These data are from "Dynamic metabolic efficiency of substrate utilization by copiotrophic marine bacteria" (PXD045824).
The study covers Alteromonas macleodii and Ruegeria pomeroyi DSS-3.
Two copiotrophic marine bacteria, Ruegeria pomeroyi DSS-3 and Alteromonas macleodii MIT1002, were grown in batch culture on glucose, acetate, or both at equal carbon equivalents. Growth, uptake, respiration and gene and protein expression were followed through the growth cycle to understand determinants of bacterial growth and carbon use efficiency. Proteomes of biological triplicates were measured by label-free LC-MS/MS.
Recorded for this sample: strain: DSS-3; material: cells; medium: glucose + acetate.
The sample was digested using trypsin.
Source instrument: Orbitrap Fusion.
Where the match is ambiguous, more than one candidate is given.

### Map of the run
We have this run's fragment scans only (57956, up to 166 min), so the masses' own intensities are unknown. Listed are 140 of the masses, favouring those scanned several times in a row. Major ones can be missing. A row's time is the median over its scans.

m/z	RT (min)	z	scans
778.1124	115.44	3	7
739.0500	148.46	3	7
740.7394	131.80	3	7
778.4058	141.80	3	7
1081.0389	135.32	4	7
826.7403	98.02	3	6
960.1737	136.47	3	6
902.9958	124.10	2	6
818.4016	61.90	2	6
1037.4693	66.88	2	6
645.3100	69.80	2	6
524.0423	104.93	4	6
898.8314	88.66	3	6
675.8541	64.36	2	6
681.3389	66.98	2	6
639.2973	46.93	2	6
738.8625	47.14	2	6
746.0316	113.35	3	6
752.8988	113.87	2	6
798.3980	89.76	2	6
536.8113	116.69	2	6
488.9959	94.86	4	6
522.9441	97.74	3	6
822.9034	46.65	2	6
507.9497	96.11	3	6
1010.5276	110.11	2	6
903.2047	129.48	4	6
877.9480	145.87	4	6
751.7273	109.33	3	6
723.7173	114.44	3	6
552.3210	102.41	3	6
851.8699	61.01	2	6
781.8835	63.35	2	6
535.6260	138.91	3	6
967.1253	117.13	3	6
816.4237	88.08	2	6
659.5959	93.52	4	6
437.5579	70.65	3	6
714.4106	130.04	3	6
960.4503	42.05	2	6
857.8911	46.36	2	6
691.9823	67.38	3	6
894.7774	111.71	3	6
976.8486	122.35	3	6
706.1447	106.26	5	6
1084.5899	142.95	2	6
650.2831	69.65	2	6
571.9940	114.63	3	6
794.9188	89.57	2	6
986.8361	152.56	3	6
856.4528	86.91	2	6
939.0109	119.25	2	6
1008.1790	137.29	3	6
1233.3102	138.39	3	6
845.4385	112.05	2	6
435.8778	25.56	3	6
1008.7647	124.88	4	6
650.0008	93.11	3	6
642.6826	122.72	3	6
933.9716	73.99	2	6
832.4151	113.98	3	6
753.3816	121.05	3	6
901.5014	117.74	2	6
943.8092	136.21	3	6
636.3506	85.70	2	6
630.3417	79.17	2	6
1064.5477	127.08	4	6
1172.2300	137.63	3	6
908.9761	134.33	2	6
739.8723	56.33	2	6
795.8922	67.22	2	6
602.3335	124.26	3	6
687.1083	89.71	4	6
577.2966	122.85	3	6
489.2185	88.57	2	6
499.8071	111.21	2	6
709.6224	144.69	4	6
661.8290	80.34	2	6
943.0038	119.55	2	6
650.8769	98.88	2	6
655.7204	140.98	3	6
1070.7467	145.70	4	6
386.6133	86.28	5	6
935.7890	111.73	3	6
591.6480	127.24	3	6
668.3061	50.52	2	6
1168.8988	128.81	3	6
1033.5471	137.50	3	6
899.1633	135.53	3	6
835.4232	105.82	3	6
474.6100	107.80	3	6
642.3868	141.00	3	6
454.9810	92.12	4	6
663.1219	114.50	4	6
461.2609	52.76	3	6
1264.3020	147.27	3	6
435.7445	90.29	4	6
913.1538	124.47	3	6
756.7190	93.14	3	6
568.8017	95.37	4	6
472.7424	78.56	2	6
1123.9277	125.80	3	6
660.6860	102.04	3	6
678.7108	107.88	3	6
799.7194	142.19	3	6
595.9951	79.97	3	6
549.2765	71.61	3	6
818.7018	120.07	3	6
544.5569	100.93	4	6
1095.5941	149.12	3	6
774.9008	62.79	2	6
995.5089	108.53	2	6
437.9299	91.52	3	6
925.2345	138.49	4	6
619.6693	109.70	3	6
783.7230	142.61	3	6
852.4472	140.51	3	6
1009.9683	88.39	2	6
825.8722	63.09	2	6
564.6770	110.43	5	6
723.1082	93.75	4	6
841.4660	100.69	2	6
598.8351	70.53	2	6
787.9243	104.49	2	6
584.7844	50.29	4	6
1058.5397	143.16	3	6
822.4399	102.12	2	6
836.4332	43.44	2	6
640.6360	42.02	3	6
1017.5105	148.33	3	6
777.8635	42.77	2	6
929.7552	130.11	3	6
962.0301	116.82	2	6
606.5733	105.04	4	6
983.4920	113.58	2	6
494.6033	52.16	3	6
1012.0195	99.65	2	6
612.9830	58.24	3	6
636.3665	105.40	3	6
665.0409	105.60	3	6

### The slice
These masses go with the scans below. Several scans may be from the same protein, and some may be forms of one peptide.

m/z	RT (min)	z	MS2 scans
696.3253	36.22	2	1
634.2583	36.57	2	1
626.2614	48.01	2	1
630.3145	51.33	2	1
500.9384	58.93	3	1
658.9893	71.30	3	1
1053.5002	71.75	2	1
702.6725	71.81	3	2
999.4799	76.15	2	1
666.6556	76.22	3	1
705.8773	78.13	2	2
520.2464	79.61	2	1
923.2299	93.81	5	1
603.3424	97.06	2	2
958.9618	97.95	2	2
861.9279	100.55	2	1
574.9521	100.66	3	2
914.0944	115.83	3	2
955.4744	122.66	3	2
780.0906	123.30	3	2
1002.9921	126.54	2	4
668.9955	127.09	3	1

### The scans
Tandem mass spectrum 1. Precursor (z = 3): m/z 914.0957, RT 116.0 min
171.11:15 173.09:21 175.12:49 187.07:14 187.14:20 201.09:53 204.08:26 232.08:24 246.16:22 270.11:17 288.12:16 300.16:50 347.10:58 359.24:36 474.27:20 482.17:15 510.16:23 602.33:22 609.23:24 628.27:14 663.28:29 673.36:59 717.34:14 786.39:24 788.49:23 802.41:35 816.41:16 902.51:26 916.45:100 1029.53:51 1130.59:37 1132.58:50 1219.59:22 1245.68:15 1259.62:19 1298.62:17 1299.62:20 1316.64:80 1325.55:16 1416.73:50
Hits:
#1 C(cam)ADYVSKTEAEAVGETLNEAQDLAR (confident)
Source protein: Phasin domain-containing protein (SPO0412, Q5LWD0)
Fragment annotation:
171.11	internal AV
173.09	internal EA-CO
175.12	y1
187.07	internal AD
201.09	internal EA
204.08	a2
232.08	b2
246.16	y2
270.11	internal GET-H2O
288.12	internal GET
300.16	internal EAV
347.10	b3
359.24	y3
474.27	y4
482.17	a4
510.16	b4
602.33	y5
609.23	b5
663.28	b12++
673.36	y6
802.41	y7
916.45	y8
1029.53	y9
1130.59	y10
1259.62	y11
1298.62	y12-H2O
1299.62	y12-NH3
1316.64	y12
1325.55	b12

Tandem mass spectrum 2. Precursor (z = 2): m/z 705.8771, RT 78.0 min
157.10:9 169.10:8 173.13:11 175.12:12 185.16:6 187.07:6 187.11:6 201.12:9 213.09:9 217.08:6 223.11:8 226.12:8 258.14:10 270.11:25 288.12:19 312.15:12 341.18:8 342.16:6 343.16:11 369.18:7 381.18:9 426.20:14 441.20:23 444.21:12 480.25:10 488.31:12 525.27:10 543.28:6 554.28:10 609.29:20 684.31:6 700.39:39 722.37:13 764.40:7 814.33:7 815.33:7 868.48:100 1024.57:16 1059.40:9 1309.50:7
Hits:
#1 ADTVGVPAPDVEIK (confident)
Source protein: AMP-binding enzyme (SPO3296, Q5LNB6)
Fragment annotation:
157.10	internal VG
169.10	internal PA
173.13	internal TV-CO
187.07	b2
201.12	internal TV
213.09	internal PD
217.08	internal DT
258.14	internal TVG
270.11	b3-H2O
288.12	b3
312.15	internal PDV
369.18	b4-H2O
381.18	internal PAPD
426.20	b5-H2O
441.20	internal PDVE
444.21	b5
480.25	internal PAPDV
488.31	y4
525.27	b6-H2O
543.28	b6
554.28	internal PDVEI
609.29	internal PAPDVE
700.39	y6
868.48	y8
1024.57	y10

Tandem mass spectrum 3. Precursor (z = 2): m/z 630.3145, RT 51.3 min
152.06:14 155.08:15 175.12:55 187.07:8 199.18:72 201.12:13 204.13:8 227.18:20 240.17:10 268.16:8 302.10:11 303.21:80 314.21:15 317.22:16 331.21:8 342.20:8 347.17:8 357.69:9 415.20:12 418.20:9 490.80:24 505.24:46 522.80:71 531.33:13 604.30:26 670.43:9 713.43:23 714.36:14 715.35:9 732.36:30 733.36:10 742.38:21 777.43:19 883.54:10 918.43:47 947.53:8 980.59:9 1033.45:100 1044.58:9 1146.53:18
Hits:
#1 ILDGEQVSAGDR (confident)
Source protein: AMP-binding enzyme (SPO3296, Q5LNB6)
Fragment annotation:
175.12	y1
187.07	internal GE
199.18	a2
227.18	b2
302.10	internal DGE
314.21	a3
342.20	b3
347.17	y3
505.24	y5
604.30	y6
732.36	y7
918.43	y9
1033.45	y10
1146.53	y11

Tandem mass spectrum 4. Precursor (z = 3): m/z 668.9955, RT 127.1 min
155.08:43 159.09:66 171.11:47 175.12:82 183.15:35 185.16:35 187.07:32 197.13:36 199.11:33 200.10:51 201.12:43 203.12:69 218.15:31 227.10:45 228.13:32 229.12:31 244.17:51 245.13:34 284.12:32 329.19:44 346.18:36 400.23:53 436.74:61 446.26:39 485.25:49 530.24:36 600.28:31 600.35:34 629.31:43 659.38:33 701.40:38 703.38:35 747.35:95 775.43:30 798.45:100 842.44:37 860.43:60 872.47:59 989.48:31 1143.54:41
Hits:
#1 VGYTAGEAIGPEIFDFYR (fairly confident)
Source protein: AMP-binding enzyme (SPO3296, Q5LNB6)
Fragment annotation:
175.12	y1
284.12	internal GPE
485.25	y3
600.28	y4
747.35	y5
860.43	y6
989.48	y7
1143.54	y9
Probably co-isolated: AQMFWLEEGLPTSLAPGR (3+), giving b2 200.10, y3 329.19, y4 400.23, y6 600.35, y7 701.40, y8 798.45

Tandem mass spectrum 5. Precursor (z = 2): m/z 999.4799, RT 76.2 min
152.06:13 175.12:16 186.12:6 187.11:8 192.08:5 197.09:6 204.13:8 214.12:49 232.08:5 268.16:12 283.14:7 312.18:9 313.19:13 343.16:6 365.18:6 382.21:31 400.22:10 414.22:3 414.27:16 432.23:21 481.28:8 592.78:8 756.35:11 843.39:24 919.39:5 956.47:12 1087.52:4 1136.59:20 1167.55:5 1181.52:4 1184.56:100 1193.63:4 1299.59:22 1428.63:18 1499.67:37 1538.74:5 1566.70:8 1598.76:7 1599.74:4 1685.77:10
Hits:
#1 VNVSVAEDPMLSGC(cam)QVHR (confident)
Source protein: AMP-binding enzyme (SPO3296, Q5LNB6)
Fragment annotation:
175.12	y1
186.12	a2
187.11	internal VS
197.09	b2-NH3
214.12	b2
312.18	y2
313.19	b3
382.21	b4-H2O
400.22	b4
481.28	b5-H2O
592.78	y10++
756.35	y6
843.39	y7
956.47	y8
1087.52	y9
1167.55	y10-NH3
1184.56	y10
1299.59	y11
1428.63	y12
1499.67	y13
1685.77	y15

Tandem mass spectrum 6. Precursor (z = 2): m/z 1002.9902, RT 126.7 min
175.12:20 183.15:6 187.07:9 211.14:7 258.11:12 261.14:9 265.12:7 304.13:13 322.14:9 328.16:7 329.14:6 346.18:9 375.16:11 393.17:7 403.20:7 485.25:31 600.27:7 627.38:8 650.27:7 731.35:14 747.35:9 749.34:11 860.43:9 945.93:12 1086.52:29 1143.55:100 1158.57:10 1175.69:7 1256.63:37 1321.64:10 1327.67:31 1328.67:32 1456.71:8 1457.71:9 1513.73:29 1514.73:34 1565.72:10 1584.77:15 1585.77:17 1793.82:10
The same neutral mass as scan 4, in a different charge state and at about the same time. The peaks in common include that scan's y1, y3, y4, y5, y6 and y9.
Hits:
#1 VGYTAGEAIGPEIFDFYR (confident)
Source protein: AMP-binding enzyme (SPO3296, Q5LNB6)
Fragment annotation:
175.12	y1
187.07	internal GE
258.11	internal AGE
265.12	internal YT
304.13	internal GYT-H2O
322.14	internal GYT
329.14	internal AGEA
393.17	internal GYTA
403.20	b4-H2O
485.25	y3
600.27	y4
747.35	y5
749.34	b8
860.43	y6
1086.52	y8
1143.55	y9
1256.63	y10
1327.67	y11
1328.67	y11 isotope
1456.71	y12
1457.71	y12 isotope
1513.73	y13
1514.73	y13 isotope
1584.77	y14
1585.77	y14 isotope

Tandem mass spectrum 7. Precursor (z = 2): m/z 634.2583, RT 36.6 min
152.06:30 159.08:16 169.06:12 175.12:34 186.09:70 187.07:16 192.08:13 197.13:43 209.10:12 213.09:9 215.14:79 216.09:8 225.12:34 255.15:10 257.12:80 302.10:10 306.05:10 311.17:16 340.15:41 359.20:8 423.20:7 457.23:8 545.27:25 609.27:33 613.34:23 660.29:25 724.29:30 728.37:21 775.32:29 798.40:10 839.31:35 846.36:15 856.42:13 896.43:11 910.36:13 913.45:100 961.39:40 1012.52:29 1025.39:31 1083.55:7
Hits:
#1 ELDADDGEM(ox)TR (confident)
Source protein: AMP-binding enzyme (SPO3296, Q5LNB6)
Fragment annotation:
175.12	y1
215.14	a2
225.12	b2-H2O
302.10	internal DAD
340.15	b3-H2O
359.20	y3-CH4SO
423.20	y3
545.27	y5-CH4SO
609.27	y5
660.29	y6-CH4SO
724.29	y6
775.32	y7-CH4SO
839.31	y7
846.36	y8-CH4SO
910.36	y8
961.39	y9-CH4SO
1025.39	y9
Probably co-isolated: ANAVGQDTSLHR (2+), giving b2 186.09, b3 257.12, y5 613.34, y6 728.37, y7 856.42, y8 913.45, y9 1012.52, y10 1083.55

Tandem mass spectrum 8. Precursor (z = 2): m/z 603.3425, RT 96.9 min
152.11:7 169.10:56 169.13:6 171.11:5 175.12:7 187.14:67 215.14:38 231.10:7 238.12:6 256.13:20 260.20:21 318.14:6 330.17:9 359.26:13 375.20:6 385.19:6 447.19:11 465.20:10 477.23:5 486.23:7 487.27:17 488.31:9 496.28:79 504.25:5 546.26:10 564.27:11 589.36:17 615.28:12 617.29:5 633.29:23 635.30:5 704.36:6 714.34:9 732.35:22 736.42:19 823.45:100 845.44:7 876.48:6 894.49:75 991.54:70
Hits:
#1 ITPASFTEVLK (confident)
Source protein: Phasin domain-containing protein (SPO0412, Q5LWD0)
Fragment annotation:
169.10	internal PA
187.14	a2
215.14	b2
231.10	internal TE
238.12	internal PAS-H2O
256.13	internal PAS
260.20	y2
330.17	internal TEV
359.26	y3
465.20	internal SFTE
477.23	internal FTEV
487.27	y9-H2O++
488.31	y4
496.28	y9++
504.25	internal PASFT
589.36	y5
633.29	internal PASFTE
736.42	y6
823.45	y7
876.48	y8-H2O
894.49	y8
991.54	y9

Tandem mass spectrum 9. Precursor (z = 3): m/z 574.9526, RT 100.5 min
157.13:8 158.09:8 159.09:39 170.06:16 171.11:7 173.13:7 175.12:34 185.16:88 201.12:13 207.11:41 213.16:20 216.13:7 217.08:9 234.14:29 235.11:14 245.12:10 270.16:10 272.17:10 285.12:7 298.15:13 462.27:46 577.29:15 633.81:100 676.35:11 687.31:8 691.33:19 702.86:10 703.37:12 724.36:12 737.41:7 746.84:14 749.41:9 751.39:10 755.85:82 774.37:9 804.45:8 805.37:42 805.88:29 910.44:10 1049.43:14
Hits:
#1 LVEDAREWFDTVSR (confident)
Source protein: Phasin domain-containing protein (SPO0412, Q5LWD0)
Fragment annotation:
158.09	y1-NH3
159.09	W immonium
173.13	internal TV-CO
175.12	y1
185.16	a2
201.12	internal TV
213.16	b2
217.08	internal DT
245.12	y2-NH3
462.27	y4
577.29	y5
633.81	y10++
691.33	y11++
724.36	y6
746.84	y12-H2O++
755.85	y12++
910.44	y7

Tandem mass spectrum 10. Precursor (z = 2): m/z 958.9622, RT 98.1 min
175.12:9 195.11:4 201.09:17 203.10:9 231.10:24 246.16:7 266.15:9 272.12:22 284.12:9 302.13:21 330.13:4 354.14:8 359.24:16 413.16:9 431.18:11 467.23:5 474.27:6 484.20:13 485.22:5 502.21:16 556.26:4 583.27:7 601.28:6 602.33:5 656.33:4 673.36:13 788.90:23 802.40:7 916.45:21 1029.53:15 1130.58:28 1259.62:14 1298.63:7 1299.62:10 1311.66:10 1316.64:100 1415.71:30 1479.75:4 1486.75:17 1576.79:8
Relative to scan 1, this peptide measures about 823.36 Da lighter. The peaks in common include scan 1's y5, y6, y7, y8, y9, y10, y11 and y12.
Hits:
#1 TEAEAVGETLNEAQDLAR (confident)
Source protein: Phasin domain-containing protein (SPO0412, Q5LWD0)
Fragment annotation:
175.12	y1
201.09	internal EA
203.10	a2
231.10	b2
246.16	y2
272.12	internal AEA
284.12	b3-H2O
302.13	b3
330.13	internal EAE
359.24	y3
413.16	b4-H2O
431.18	b4
484.20	b5-H2O
502.21	b5
583.27	b6-H2O
601.28	b6
602.33	y5
656.33	y6-NH3
673.36	y6
802.40	y7
916.45	y8
1029.53	y9
1130.58	y10
1259.62	y11
1298.63	y12-H2O
1299.62	y12-NH3
1316.64	y12
1415.71	y13
1486.75	y14

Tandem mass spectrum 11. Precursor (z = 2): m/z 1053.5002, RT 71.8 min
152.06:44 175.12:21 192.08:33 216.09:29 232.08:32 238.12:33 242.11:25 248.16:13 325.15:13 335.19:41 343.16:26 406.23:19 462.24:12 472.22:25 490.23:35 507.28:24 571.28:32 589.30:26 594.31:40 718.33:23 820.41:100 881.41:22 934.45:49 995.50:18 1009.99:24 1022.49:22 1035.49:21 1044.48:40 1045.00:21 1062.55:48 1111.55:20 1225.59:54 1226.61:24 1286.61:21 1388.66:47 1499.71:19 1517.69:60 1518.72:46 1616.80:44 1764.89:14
Hits:
#1 SPGTFVEYYKNPESTASTK (confident)
Source protein: AMP-binding enzyme (SPO3296, Q5LNB6)
Fragment annotation:
242.11	b3
248.16	y2
325.15	b4-H2O
335.19	y3
343.16	b4
406.23	y4
462.24	a5
472.22	b5-H2O
490.23	b5
507.28	y5
571.28	b6-H2O
589.30	b6
594.31	y6
718.33	b7
820.41	y8
881.41	b8
934.45	y9
1009.99	y18++
1044.48	b9
1045.00	parent-NH3++
1062.55	y10
1225.59	y11
1286.61	b11
1388.66	y12
1499.71	y13-H2O
1517.69	y13
1616.80	y14

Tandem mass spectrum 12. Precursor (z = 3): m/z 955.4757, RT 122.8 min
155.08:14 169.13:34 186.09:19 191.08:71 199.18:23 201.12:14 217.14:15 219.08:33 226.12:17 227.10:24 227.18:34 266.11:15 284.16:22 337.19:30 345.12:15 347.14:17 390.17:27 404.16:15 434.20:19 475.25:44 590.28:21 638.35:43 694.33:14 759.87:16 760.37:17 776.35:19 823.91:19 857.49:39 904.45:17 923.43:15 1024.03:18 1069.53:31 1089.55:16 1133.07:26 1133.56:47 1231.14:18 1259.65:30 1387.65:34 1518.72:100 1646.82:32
Hits:
#1 SMQGPVSMTSLVKPQLEQFWDAQEK (fairly confident)
Source protein: Phasin domain-containing protein (SPO0412, Q5LWD0)
Fragment annotation:
155.08	internal GP
186.09	internal QG
191.08	a2
201.12	internal SL
219.08	b2
226.12	internal PQ
284.16	internal PVS
347.14	b3
404.16	b4
475.25	y4
590.28	y5
759.87	y12++
760.37	y12++ isotope
776.35	y6
823.91	y13++
923.43	y7
1024.03	y17++
1089.55	y18++
1133.07	y19++
1133.56	y19++ isotope
1231.14	y21++
1259.65	y22++
1518.72	y12
1646.82	y13

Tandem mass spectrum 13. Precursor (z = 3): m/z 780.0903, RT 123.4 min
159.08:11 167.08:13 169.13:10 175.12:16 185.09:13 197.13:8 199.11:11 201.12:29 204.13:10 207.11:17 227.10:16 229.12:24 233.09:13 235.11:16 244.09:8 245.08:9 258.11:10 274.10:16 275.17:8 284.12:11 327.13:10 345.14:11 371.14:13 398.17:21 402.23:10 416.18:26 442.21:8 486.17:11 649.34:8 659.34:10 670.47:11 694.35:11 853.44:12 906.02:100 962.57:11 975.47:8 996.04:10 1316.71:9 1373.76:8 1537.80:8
Hits:
#1 YAIGNALVYGPLKDTLGFGNVR (tentative)
Source protein: AMP-binding enzyme (SPO3296, Q5LNB6), if the peptide is right
Fragment annotation:
175.12	y1
207.11	a2
235.11	b2
649.34	y6
996.04	y19++
1373.76	y13

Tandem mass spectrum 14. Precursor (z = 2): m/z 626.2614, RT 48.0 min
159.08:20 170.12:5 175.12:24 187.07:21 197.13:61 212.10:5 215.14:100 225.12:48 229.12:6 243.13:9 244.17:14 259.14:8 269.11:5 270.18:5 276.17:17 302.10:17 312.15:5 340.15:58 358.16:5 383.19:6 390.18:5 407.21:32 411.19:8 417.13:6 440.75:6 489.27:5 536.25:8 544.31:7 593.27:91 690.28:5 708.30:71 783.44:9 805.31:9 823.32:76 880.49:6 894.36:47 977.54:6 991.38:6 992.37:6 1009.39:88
Against scan 7, the neutral mass is about 15.99 Da lighter. The peaks in common include scan 7's y1. Moved by the same mass: that scan's y3 to 407.21, y5 to 593.27, y6 to 708.30, y7 to 823.32, y8 to 894.36.
Hits:
#1 ELDADDGEMTR (confident)
Source protein: AMP-binding enzyme (SPO3296, Q5LNB6)
Fragment annotation:
159.08	internal DA-CO
175.12	y1
187.07	internal DA
215.14	a2
225.12	b2-H2O
229.12	internal LD
243.13	b2
259.14	y2-NH3
276.17	y2
302.10	internal DAD
340.15	b3-H2O
358.16	b3
390.18	y3-NH3
407.21	y3
411.19	b4-H2O
417.13	internal DADD
536.25	y4
593.27	y5
690.28	y6-H2O
708.30	y6
805.31	y7-H2O
823.32	y7
894.36	y8
991.38	y9-H2O
992.37	y9-NH3
1009.39	y9

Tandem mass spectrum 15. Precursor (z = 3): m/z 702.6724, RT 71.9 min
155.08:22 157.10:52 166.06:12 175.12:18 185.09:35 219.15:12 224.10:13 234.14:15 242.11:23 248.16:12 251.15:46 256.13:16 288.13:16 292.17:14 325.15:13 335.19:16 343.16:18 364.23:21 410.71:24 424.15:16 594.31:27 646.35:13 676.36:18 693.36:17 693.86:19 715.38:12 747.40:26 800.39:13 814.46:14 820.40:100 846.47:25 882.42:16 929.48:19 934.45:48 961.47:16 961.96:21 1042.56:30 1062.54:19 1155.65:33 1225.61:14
The same neutral mass as scan 11, at another charge and at about the same time. Shared peaks include that scan's b4, y2, y3, y6, y8, y9, y10 and y11.
Hits:
#1 SPGTFVEYYKNPESTASTK (confident)
Source protein: AMP-binding enzyme (SPO3296, Q5LNB6)
Fragment annotation:
155.08	internal PG
157.10	a2
185.09	b2
224.10	b3-H2O
242.11	b3
248.16	y2
256.13	internal PGT
292.17	internal YK
325.15	b4-H2O
335.19	y3
343.16	b4
410.71	y8++
594.31	y6
820.40	y8
882.42	y15++
934.45	y9
961.47	y17++
961.96	y17++ isotope
1062.54	y10
1225.61	y11
Probably co-isolated: IHILDVGQVQQR (2+), giving y1 175.12, b2 251.15, b3 364.23, y6 715.38, y7 814.46, y8 929.48, y9 1042.56, y10 1155.65

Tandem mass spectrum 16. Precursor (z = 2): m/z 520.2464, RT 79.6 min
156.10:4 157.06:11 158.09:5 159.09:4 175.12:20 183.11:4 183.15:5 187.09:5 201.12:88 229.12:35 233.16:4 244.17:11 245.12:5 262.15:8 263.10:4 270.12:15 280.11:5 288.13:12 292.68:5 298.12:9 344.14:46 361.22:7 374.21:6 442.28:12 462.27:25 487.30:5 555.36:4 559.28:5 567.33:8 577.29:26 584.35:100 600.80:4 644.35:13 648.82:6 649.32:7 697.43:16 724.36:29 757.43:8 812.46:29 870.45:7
Relative to scan 9, this peptide measures about 683.36 Da lighter. Recurring here: scan 9's y1, y4, y5 and y6.
Hits:
#1 EWFDTVSR (confident)
Source protein: Phasin domain-containing protein (SPO0412, Q5LWD0)
Fragment annotation:
158.09	y1-NH3
159.09	W immonium
175.12	y1
245.12	y2-NH3
262.15	y2
288.13	a2
298.12	b2-H2O
361.22	y3
462.27	y4
559.28	y5-H2O
577.29	y5
724.36	y6
Probably co-isolated: DIDIPLAQR (2+), giving b2 229.12, b3 344.14, y3 374.21, y4 487.30, y5 584.35, y6 697.43, y7 812.46

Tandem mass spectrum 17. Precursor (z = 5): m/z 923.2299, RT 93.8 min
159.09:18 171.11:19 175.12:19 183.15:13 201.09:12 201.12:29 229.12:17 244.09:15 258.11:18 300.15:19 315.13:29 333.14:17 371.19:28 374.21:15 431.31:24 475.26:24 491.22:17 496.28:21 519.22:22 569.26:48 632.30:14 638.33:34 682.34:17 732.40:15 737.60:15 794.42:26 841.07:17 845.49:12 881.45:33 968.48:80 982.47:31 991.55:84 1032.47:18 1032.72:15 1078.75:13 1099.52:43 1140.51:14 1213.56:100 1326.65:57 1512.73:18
Hits: none found
Some peaks fit a peptide that may have been co-isolated: SSSAWLNMSSGVYTAQR (2+), giving y1 175.12, b4 333.14, y3 374.21, y4 475.26, b5 519.22, y5 638.33, y7 794.42, y8 881.45, y9 968.48, y10 1099.52, y11 1213.56, y12 1326.65, y13 1512.73

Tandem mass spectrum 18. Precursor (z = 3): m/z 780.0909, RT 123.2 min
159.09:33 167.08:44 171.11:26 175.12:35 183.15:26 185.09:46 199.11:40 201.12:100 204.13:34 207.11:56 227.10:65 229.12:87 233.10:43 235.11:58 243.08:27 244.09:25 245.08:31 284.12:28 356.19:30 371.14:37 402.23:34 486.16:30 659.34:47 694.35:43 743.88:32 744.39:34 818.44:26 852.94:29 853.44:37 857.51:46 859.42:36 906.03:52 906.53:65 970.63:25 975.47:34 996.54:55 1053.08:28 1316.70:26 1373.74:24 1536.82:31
Hits:
#1 YAIGNALVYGPLKDTLGFGNVR (tentative)
Source protein: AMP-binding enzyme (SPO3296, Q5LNB6), if the peptide is right
Fragment annotation:
175.12	y1
207.11	a2
235.11	b2
818.44	y15++
1373.74	y13
1536.82	y14

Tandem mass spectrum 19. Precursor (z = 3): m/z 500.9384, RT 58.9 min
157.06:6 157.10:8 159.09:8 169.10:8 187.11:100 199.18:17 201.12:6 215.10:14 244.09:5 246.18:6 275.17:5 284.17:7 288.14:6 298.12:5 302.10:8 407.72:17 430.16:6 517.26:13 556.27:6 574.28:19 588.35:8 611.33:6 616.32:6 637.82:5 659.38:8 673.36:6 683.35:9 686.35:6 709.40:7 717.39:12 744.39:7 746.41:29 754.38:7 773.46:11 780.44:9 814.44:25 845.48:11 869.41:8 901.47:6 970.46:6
Against scan 3, the neutral mass is about 241.18 Da heavier. Moved by the same mass: that scan's y3 to 588.35 (y5 here), y5 to 746.41 (y7 here), y6 to 845.48 (y8 here).
Hits:
#1 ILDGEQVSAGDRLK (fairly confident)
Source protein: AMP-binding enzyme (SPO3296, Q5LNB6)
Fragment annotation:
199.18	a2
588.35	y5
637.82	y12++
659.38	y6
746.41	y7
845.48	y8

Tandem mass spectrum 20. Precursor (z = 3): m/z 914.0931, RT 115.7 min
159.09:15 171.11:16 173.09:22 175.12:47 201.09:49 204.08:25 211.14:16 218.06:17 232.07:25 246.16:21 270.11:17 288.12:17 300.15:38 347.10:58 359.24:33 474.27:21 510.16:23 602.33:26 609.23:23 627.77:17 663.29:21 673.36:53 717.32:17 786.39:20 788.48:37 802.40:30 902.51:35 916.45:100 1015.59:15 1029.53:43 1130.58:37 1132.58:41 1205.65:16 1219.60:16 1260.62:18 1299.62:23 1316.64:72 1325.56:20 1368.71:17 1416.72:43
The same precursor as scan 1 and at about the same time. Shared peaks include that scan's y4, y5, y6, y7, y8, y9, y10 and y12.
Hits:
#1 C(cam)ADYVSKTEAEAVGETLNEAQDLAR (confident)
Source protein: Phasin domain-containing protein (SPO0412, Q5LWD0)
Fragment annotation:
171.11	internal AV
173.09	internal EA-CO
175.12	y1
201.09	internal EA
204.08	a2
232.07	b2
246.16	y2
270.11	internal GET-H2O
288.12	internal GET
300.15	internal EAV
347.10	b3
359.24	y3
474.27	y4
510.16	b4
602.33	y5
609.23	b5
627.77	b11++
663.29	b12++
673.36	y6
802.40	y7
916.45	y8
1029.53	y9
1130.58	y10
1299.62	y12-NH3
1316.64	y12
1325.56	b12

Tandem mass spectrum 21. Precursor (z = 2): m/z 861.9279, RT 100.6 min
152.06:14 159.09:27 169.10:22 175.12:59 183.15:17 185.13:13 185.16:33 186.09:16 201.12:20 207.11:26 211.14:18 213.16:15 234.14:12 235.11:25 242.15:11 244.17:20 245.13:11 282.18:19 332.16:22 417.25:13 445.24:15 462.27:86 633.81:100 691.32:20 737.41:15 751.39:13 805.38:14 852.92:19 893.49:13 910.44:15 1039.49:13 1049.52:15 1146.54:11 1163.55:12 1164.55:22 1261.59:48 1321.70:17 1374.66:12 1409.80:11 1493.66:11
Same neutral mass as scan 9, at another charge and at about the same time. Shared peaks include scan 9's b2, y1, y4, y7, y10++ and y11++.
Hits:
#1 LVEDAREWFDTVSR (confident)
Source protein: Phasin domain-containing protein (SPO0412, Q5LWD0)
Fragment annotation:
159.09	W immonium
175.12	y1
185.16	a2
201.12	internal TV
213.16	b2
245.13	y2-NH3
445.24	y4-NH3
462.27	y4
633.81	y10++
691.32	y11++
805.38	y13++
852.92	parent-H2O++
910.44	y7
1039.49	y8
1146.54	b9
1261.59	b10
1493.66	y12-NH3

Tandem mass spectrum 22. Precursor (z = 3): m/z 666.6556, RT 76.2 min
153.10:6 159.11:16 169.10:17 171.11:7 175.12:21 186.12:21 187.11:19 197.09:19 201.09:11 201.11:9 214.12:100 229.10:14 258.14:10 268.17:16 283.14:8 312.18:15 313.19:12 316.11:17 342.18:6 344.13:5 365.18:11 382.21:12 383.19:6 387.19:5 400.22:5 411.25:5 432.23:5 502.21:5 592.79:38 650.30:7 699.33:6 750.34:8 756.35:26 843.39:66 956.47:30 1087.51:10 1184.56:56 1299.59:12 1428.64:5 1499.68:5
The same neutral mass as scan 5, in a different charge state and at about the same time. Recurring here: that scan's y7, y8, y9, y10, y10++, y11, y12 and y13.
Hits:
#1 VNVSVAEDPMLSGC(cam)QVHR (confident)
Source protein: AMP-binding enzyme (SPO3296, Q5LNB6)
Fragment annotation:
159.11	internal VS-CO
169.10	internal VS-H2O
171.11	internal VA
175.12	y1
186.12	a2
187.11	internal VS
197.09	b2-NH3
201.09	internal AE
201.11	internal PM-CO
214.12	b2
229.10	internal PM
258.14	internal SVA
312.18	y2
313.19	b3
316.11	internal AED
342.18	internal PML
344.13	internal DPM
382.21	b4-H2O
383.19	b4-NH3
387.19	internal SVAE
400.22	b4
411.25	y3
592.79	y10++
650.30	y11++
699.33	y5
750.34	y13++
756.35	y6
843.39	y7
956.47	y8
1087.51	y9
1184.56	y10
1299.59	y11
1428.64	y12
1499.68	y13

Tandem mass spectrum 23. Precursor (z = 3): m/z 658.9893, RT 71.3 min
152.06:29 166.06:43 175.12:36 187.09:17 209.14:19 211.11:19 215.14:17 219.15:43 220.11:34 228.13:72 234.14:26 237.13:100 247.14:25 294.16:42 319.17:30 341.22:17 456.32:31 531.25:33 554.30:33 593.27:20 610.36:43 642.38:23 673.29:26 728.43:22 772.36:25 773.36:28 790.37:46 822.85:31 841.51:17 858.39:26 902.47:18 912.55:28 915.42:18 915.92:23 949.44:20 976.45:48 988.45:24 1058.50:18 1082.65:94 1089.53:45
Hits:
#1 FVVLHKELDADDGEMTR (tentative)
Source protein: AMP-binding enzyme (SPO3296, Q5LNB6), if the peptide is right
Fragment annotation:
175.12	y1
219.15	a2
247.14	b2
593.27	y5
Probably co-isolated: VHGLAIANSPLVK (2+), giving b2 237.13, b3 294.16, y4 456.32, y7 728.43, y8 841.51, y9 912.55, y11 1082.65

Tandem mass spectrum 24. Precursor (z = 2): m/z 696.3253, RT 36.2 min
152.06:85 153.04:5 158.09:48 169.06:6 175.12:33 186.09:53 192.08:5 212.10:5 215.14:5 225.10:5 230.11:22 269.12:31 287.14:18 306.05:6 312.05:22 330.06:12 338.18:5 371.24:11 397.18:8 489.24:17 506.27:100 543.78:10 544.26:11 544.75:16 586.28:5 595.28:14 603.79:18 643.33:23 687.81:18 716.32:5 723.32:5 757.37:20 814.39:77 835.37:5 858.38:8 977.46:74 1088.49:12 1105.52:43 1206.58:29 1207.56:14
Hits:
#1 NATQYGNHPAYR (confident)
Source protein: AMP-binding enzyme (SPO3296, Q5LNB6)
Fragment annotation:
158.09	a2
169.06	b2-NH3
175.12	y1
186.09	b2
212.10	internal TQ-H2O
230.11	internal TQ
269.12	b3-H2O
287.14	b3
338.18	y2
397.18	b4-H2O
489.24	y8++
506.27	y4
544.75	y9-NH3++
595.28	y10-NH3++
603.79	y10++
643.33	y5
687.81	parent-NH3++
757.37	y6
814.39	y7
977.46	y8
1088.49	y9-NH3
1105.52	y9
1206.58	y10

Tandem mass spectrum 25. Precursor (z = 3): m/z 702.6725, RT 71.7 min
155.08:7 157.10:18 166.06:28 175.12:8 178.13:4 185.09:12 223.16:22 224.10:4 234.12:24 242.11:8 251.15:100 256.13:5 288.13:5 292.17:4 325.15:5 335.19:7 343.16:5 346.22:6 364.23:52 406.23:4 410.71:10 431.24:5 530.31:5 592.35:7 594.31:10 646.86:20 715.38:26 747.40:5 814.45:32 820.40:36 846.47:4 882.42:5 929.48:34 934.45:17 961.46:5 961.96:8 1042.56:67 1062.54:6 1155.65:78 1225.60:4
Same precursor as scan 15 and at about the same time. Recurring here: that scan's y6, y8, y8++, y9, y10, y11, y15++ and y17++.
Hits:
#1 SPGTFVEYYKNPESTASTK (confident)
Source protein: AMP-binding enzyme (SPO3296, Q5LNB6)
Fragment annotation:
157.10	a2
185.09	b2
224.10	b3-H2O
242.11	b3
256.13	internal PGT
325.15	b4-H2O
335.19	y3
343.16	b4
406.23	y4
410.71	y8++
594.31	y6
820.40	y8
882.42	y15++
934.45	y9
961.46	y17++
961.96	y17++ isotope
1062.54	y10
1225.60	y11
Probably co-isolated: IHILDVGQVQQR (2+), giving y1 175.12, b2 251.15, b3 364.23, y3 431.24, y4 530.31, b5 592.35, y6 715.38, y7 814.45, y8 929.48, y9 1042.56, y10 1155.65

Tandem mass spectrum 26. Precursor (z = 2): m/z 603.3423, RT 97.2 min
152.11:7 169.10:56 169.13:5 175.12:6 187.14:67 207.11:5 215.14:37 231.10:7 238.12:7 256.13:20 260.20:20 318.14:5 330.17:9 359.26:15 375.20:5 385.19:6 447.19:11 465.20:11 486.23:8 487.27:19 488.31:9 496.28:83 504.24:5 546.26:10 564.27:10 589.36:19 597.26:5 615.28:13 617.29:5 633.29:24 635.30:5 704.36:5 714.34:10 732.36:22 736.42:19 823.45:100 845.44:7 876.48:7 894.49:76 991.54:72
The same precursor as scan 8 and at about the same time. Recurring here: scan 8's y3, y4, y5, y6, y7, y8, y9 and y9++.
Hits:
#1 ITPASFTEVLK (confident)
Source protein: Phasin domain-containing protein (SPO0412, Q5LWD0)
Fragment annotation:
169.10	internal PA
187.14	a2
215.14	b2
231.10	internal TE
238.12	internal PAS-H2O
256.13	internal PAS
260.20	y2
330.17	internal TEV
359.26	y3
465.20	internal SFTE
487.27	y9-H2O++
488.31	y4
496.28	y9++
504.24	internal PASFT
589.36	y5
633.29	internal PASFTE
736.42	y6
823.45	y7
876.48	y8-H2O
894.49	y8
991.54	y9

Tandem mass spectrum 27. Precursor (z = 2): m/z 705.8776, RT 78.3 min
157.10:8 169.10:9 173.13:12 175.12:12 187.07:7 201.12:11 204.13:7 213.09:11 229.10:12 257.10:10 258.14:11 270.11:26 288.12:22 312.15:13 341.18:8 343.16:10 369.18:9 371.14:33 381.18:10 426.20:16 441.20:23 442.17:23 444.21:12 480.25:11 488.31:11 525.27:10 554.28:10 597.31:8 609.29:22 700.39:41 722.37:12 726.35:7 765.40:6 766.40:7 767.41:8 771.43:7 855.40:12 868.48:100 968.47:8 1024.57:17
Same precursor as scan 2 and at about the same time. The peaks in common include scan 2's b2, b3, b5, y4, y6, y8 and y10.
Hits:
#1 ADTVGVPAPDVEIK (confident)
Source protein: AMP-binding enzyme (SPO3296, Q5LNB6)
Fragment annotation:
157.10	internal VG
169.10	internal PA
173.13	internal TV-CO
187.07	b2
201.12	internal TV
213.09	internal PD
258.14	internal TVG
270.11	b3-H2O
288.12	b3
312.15	internal PDV
369.18	b4-H2O
381.18	internal PAPD
426.20	b5-H2O
441.20	internal PDVE
444.21	b5
480.25	internal PAPDV
488.31	y4
525.27	b6-H2O
554.28	internal PDVEI
609.29	internal PAPDVE
700.39	y6
771.43	y7
868.48	y8
1024.57	y10

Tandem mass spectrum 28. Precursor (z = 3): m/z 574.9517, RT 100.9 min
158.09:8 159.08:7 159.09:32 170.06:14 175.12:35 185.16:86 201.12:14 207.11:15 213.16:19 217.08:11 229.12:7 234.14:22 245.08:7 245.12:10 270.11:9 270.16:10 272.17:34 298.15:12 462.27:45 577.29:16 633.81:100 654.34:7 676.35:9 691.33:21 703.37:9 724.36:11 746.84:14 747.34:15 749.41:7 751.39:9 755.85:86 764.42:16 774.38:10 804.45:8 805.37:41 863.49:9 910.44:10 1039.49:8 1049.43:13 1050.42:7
The same precursor as scan 9 and at about the same time. The peaks in common include scan 9's y1, y4, y5, y6, y7, y10++, y11++ and y12++.
Hits:
#1 LVEDAREWFDTVSR (confident)
Source protein: Phasin domain-containing protein (SPO0412, Q5LWD0)
Fragment annotation:
158.09	y1-NH3
159.09	W immonium
175.12	y1
185.16	a2
201.12	internal TV
213.16	b2
217.08	internal DT
229.12	internal VE
245.08	internal ED
245.12	y2-NH3
462.27	y4
577.29	y5
633.81	y10++
691.33	y11++
724.36	y6
746.84	y12-H2O++
747.34	y12-NH3++
755.85	y12++
910.44	y7
1039.49	y8

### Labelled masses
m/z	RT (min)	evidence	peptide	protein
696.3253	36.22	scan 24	NATQYGNHPAYR	AMP-binding enzyme (Q5LNB6)
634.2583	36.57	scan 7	ELDADDGEM(ox)TR	AMP-binding enzyme (Q5LNB6)
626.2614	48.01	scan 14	ELDADDGEMTR	AMP-binding enzyme (Q5LNB6)
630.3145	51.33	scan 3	ILDGEQVSAGDR	AMP-binding enzyme (Q5LNB6)
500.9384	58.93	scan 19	ILDGEQVSAGDRLK	AMP-binding enzyme (Q5LNB6)
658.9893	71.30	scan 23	FVVLHKELDADDGEMTR (uncertain)	AMP-binding enzyme (Q5LNB6), if the peptide is right
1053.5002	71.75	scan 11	SPGTFVEYYKNPESTASTK	AMP-binding enzyme (Q5LNB6)
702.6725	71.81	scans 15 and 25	SPGTFVEYYKNPESTASTK	AMP-binding enzyme (Q5LNB6)
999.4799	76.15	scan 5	VNVSVAEDPMLSGC(cam)QVHR	AMP-binding enzyme (Q5LNB6)
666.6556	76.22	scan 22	VNVSVAEDPMLSGC(cam)QVHR	AMP-binding enzyme (Q5LNB6)
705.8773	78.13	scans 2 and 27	ADTVGVPAPDVEIK	AMP-binding enzyme (Q5LNB6)
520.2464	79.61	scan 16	EWFDTVSR	Phasin domain-containing protein (Q5LWD0)
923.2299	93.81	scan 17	unknown	-
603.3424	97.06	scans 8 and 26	ITPASFTEVLK	Phasin domain-containing protein (Q5LWD0)
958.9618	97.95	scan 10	TEAEAVGETLNEAQDLAR	Phasin domain-containing protein (Q5LWD0)
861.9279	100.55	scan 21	LVEDAREWFDTVSR	Phasin domain-containing protein (Q5LWD0)
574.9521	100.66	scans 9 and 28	LVEDAREWFDTVSR	Phasin domain-containing protein (Q5LWD0)
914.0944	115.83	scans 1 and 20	C(cam)ADYVSKTEAEAVGETLNEAQDLAR	Phasin domain-containing protein (Q5LWD0)
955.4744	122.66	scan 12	SMQGPVSMTSLVKPQLEQFWDAQEK	Phasin domain-containing protein (Q5LWD0)
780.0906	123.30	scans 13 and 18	YAIGNALVYGPLKDTLGFGNVR (uncertain)	AMP-binding enzyme (Q5LNB6), if the peptide is right
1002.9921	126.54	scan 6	VGYTAGEAIGPEIFDFYR	AMP-binding enzyme (Q5LNB6)
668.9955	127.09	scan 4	VGYTAGEAIGPEIFDFYR	AMP-binding enzyme (Q5LNB6)

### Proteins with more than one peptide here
- Scans 1, 8, 9, 10, 12, 16, 20, 21, 26 and 28: 6 peptides of Phasin domain-containing protein (SPO0412, Q5LWD0). These scans cover residues 15-50 and 106-144 of its 155 residues.
- Scans 2, 3, 4, 5, 6, 7, 11, 14, 15, 19, 22, 24, 25 and 27: 8 peptides of AMP-binding enzyme (SPO3296, Q5LNB6). These scans cover residues 21-32, 322-335, 358-375, 404-417, 428-446, 558-575 and 582-592 of its 657 residues. Scans 13, 18 and 23 may belong here too.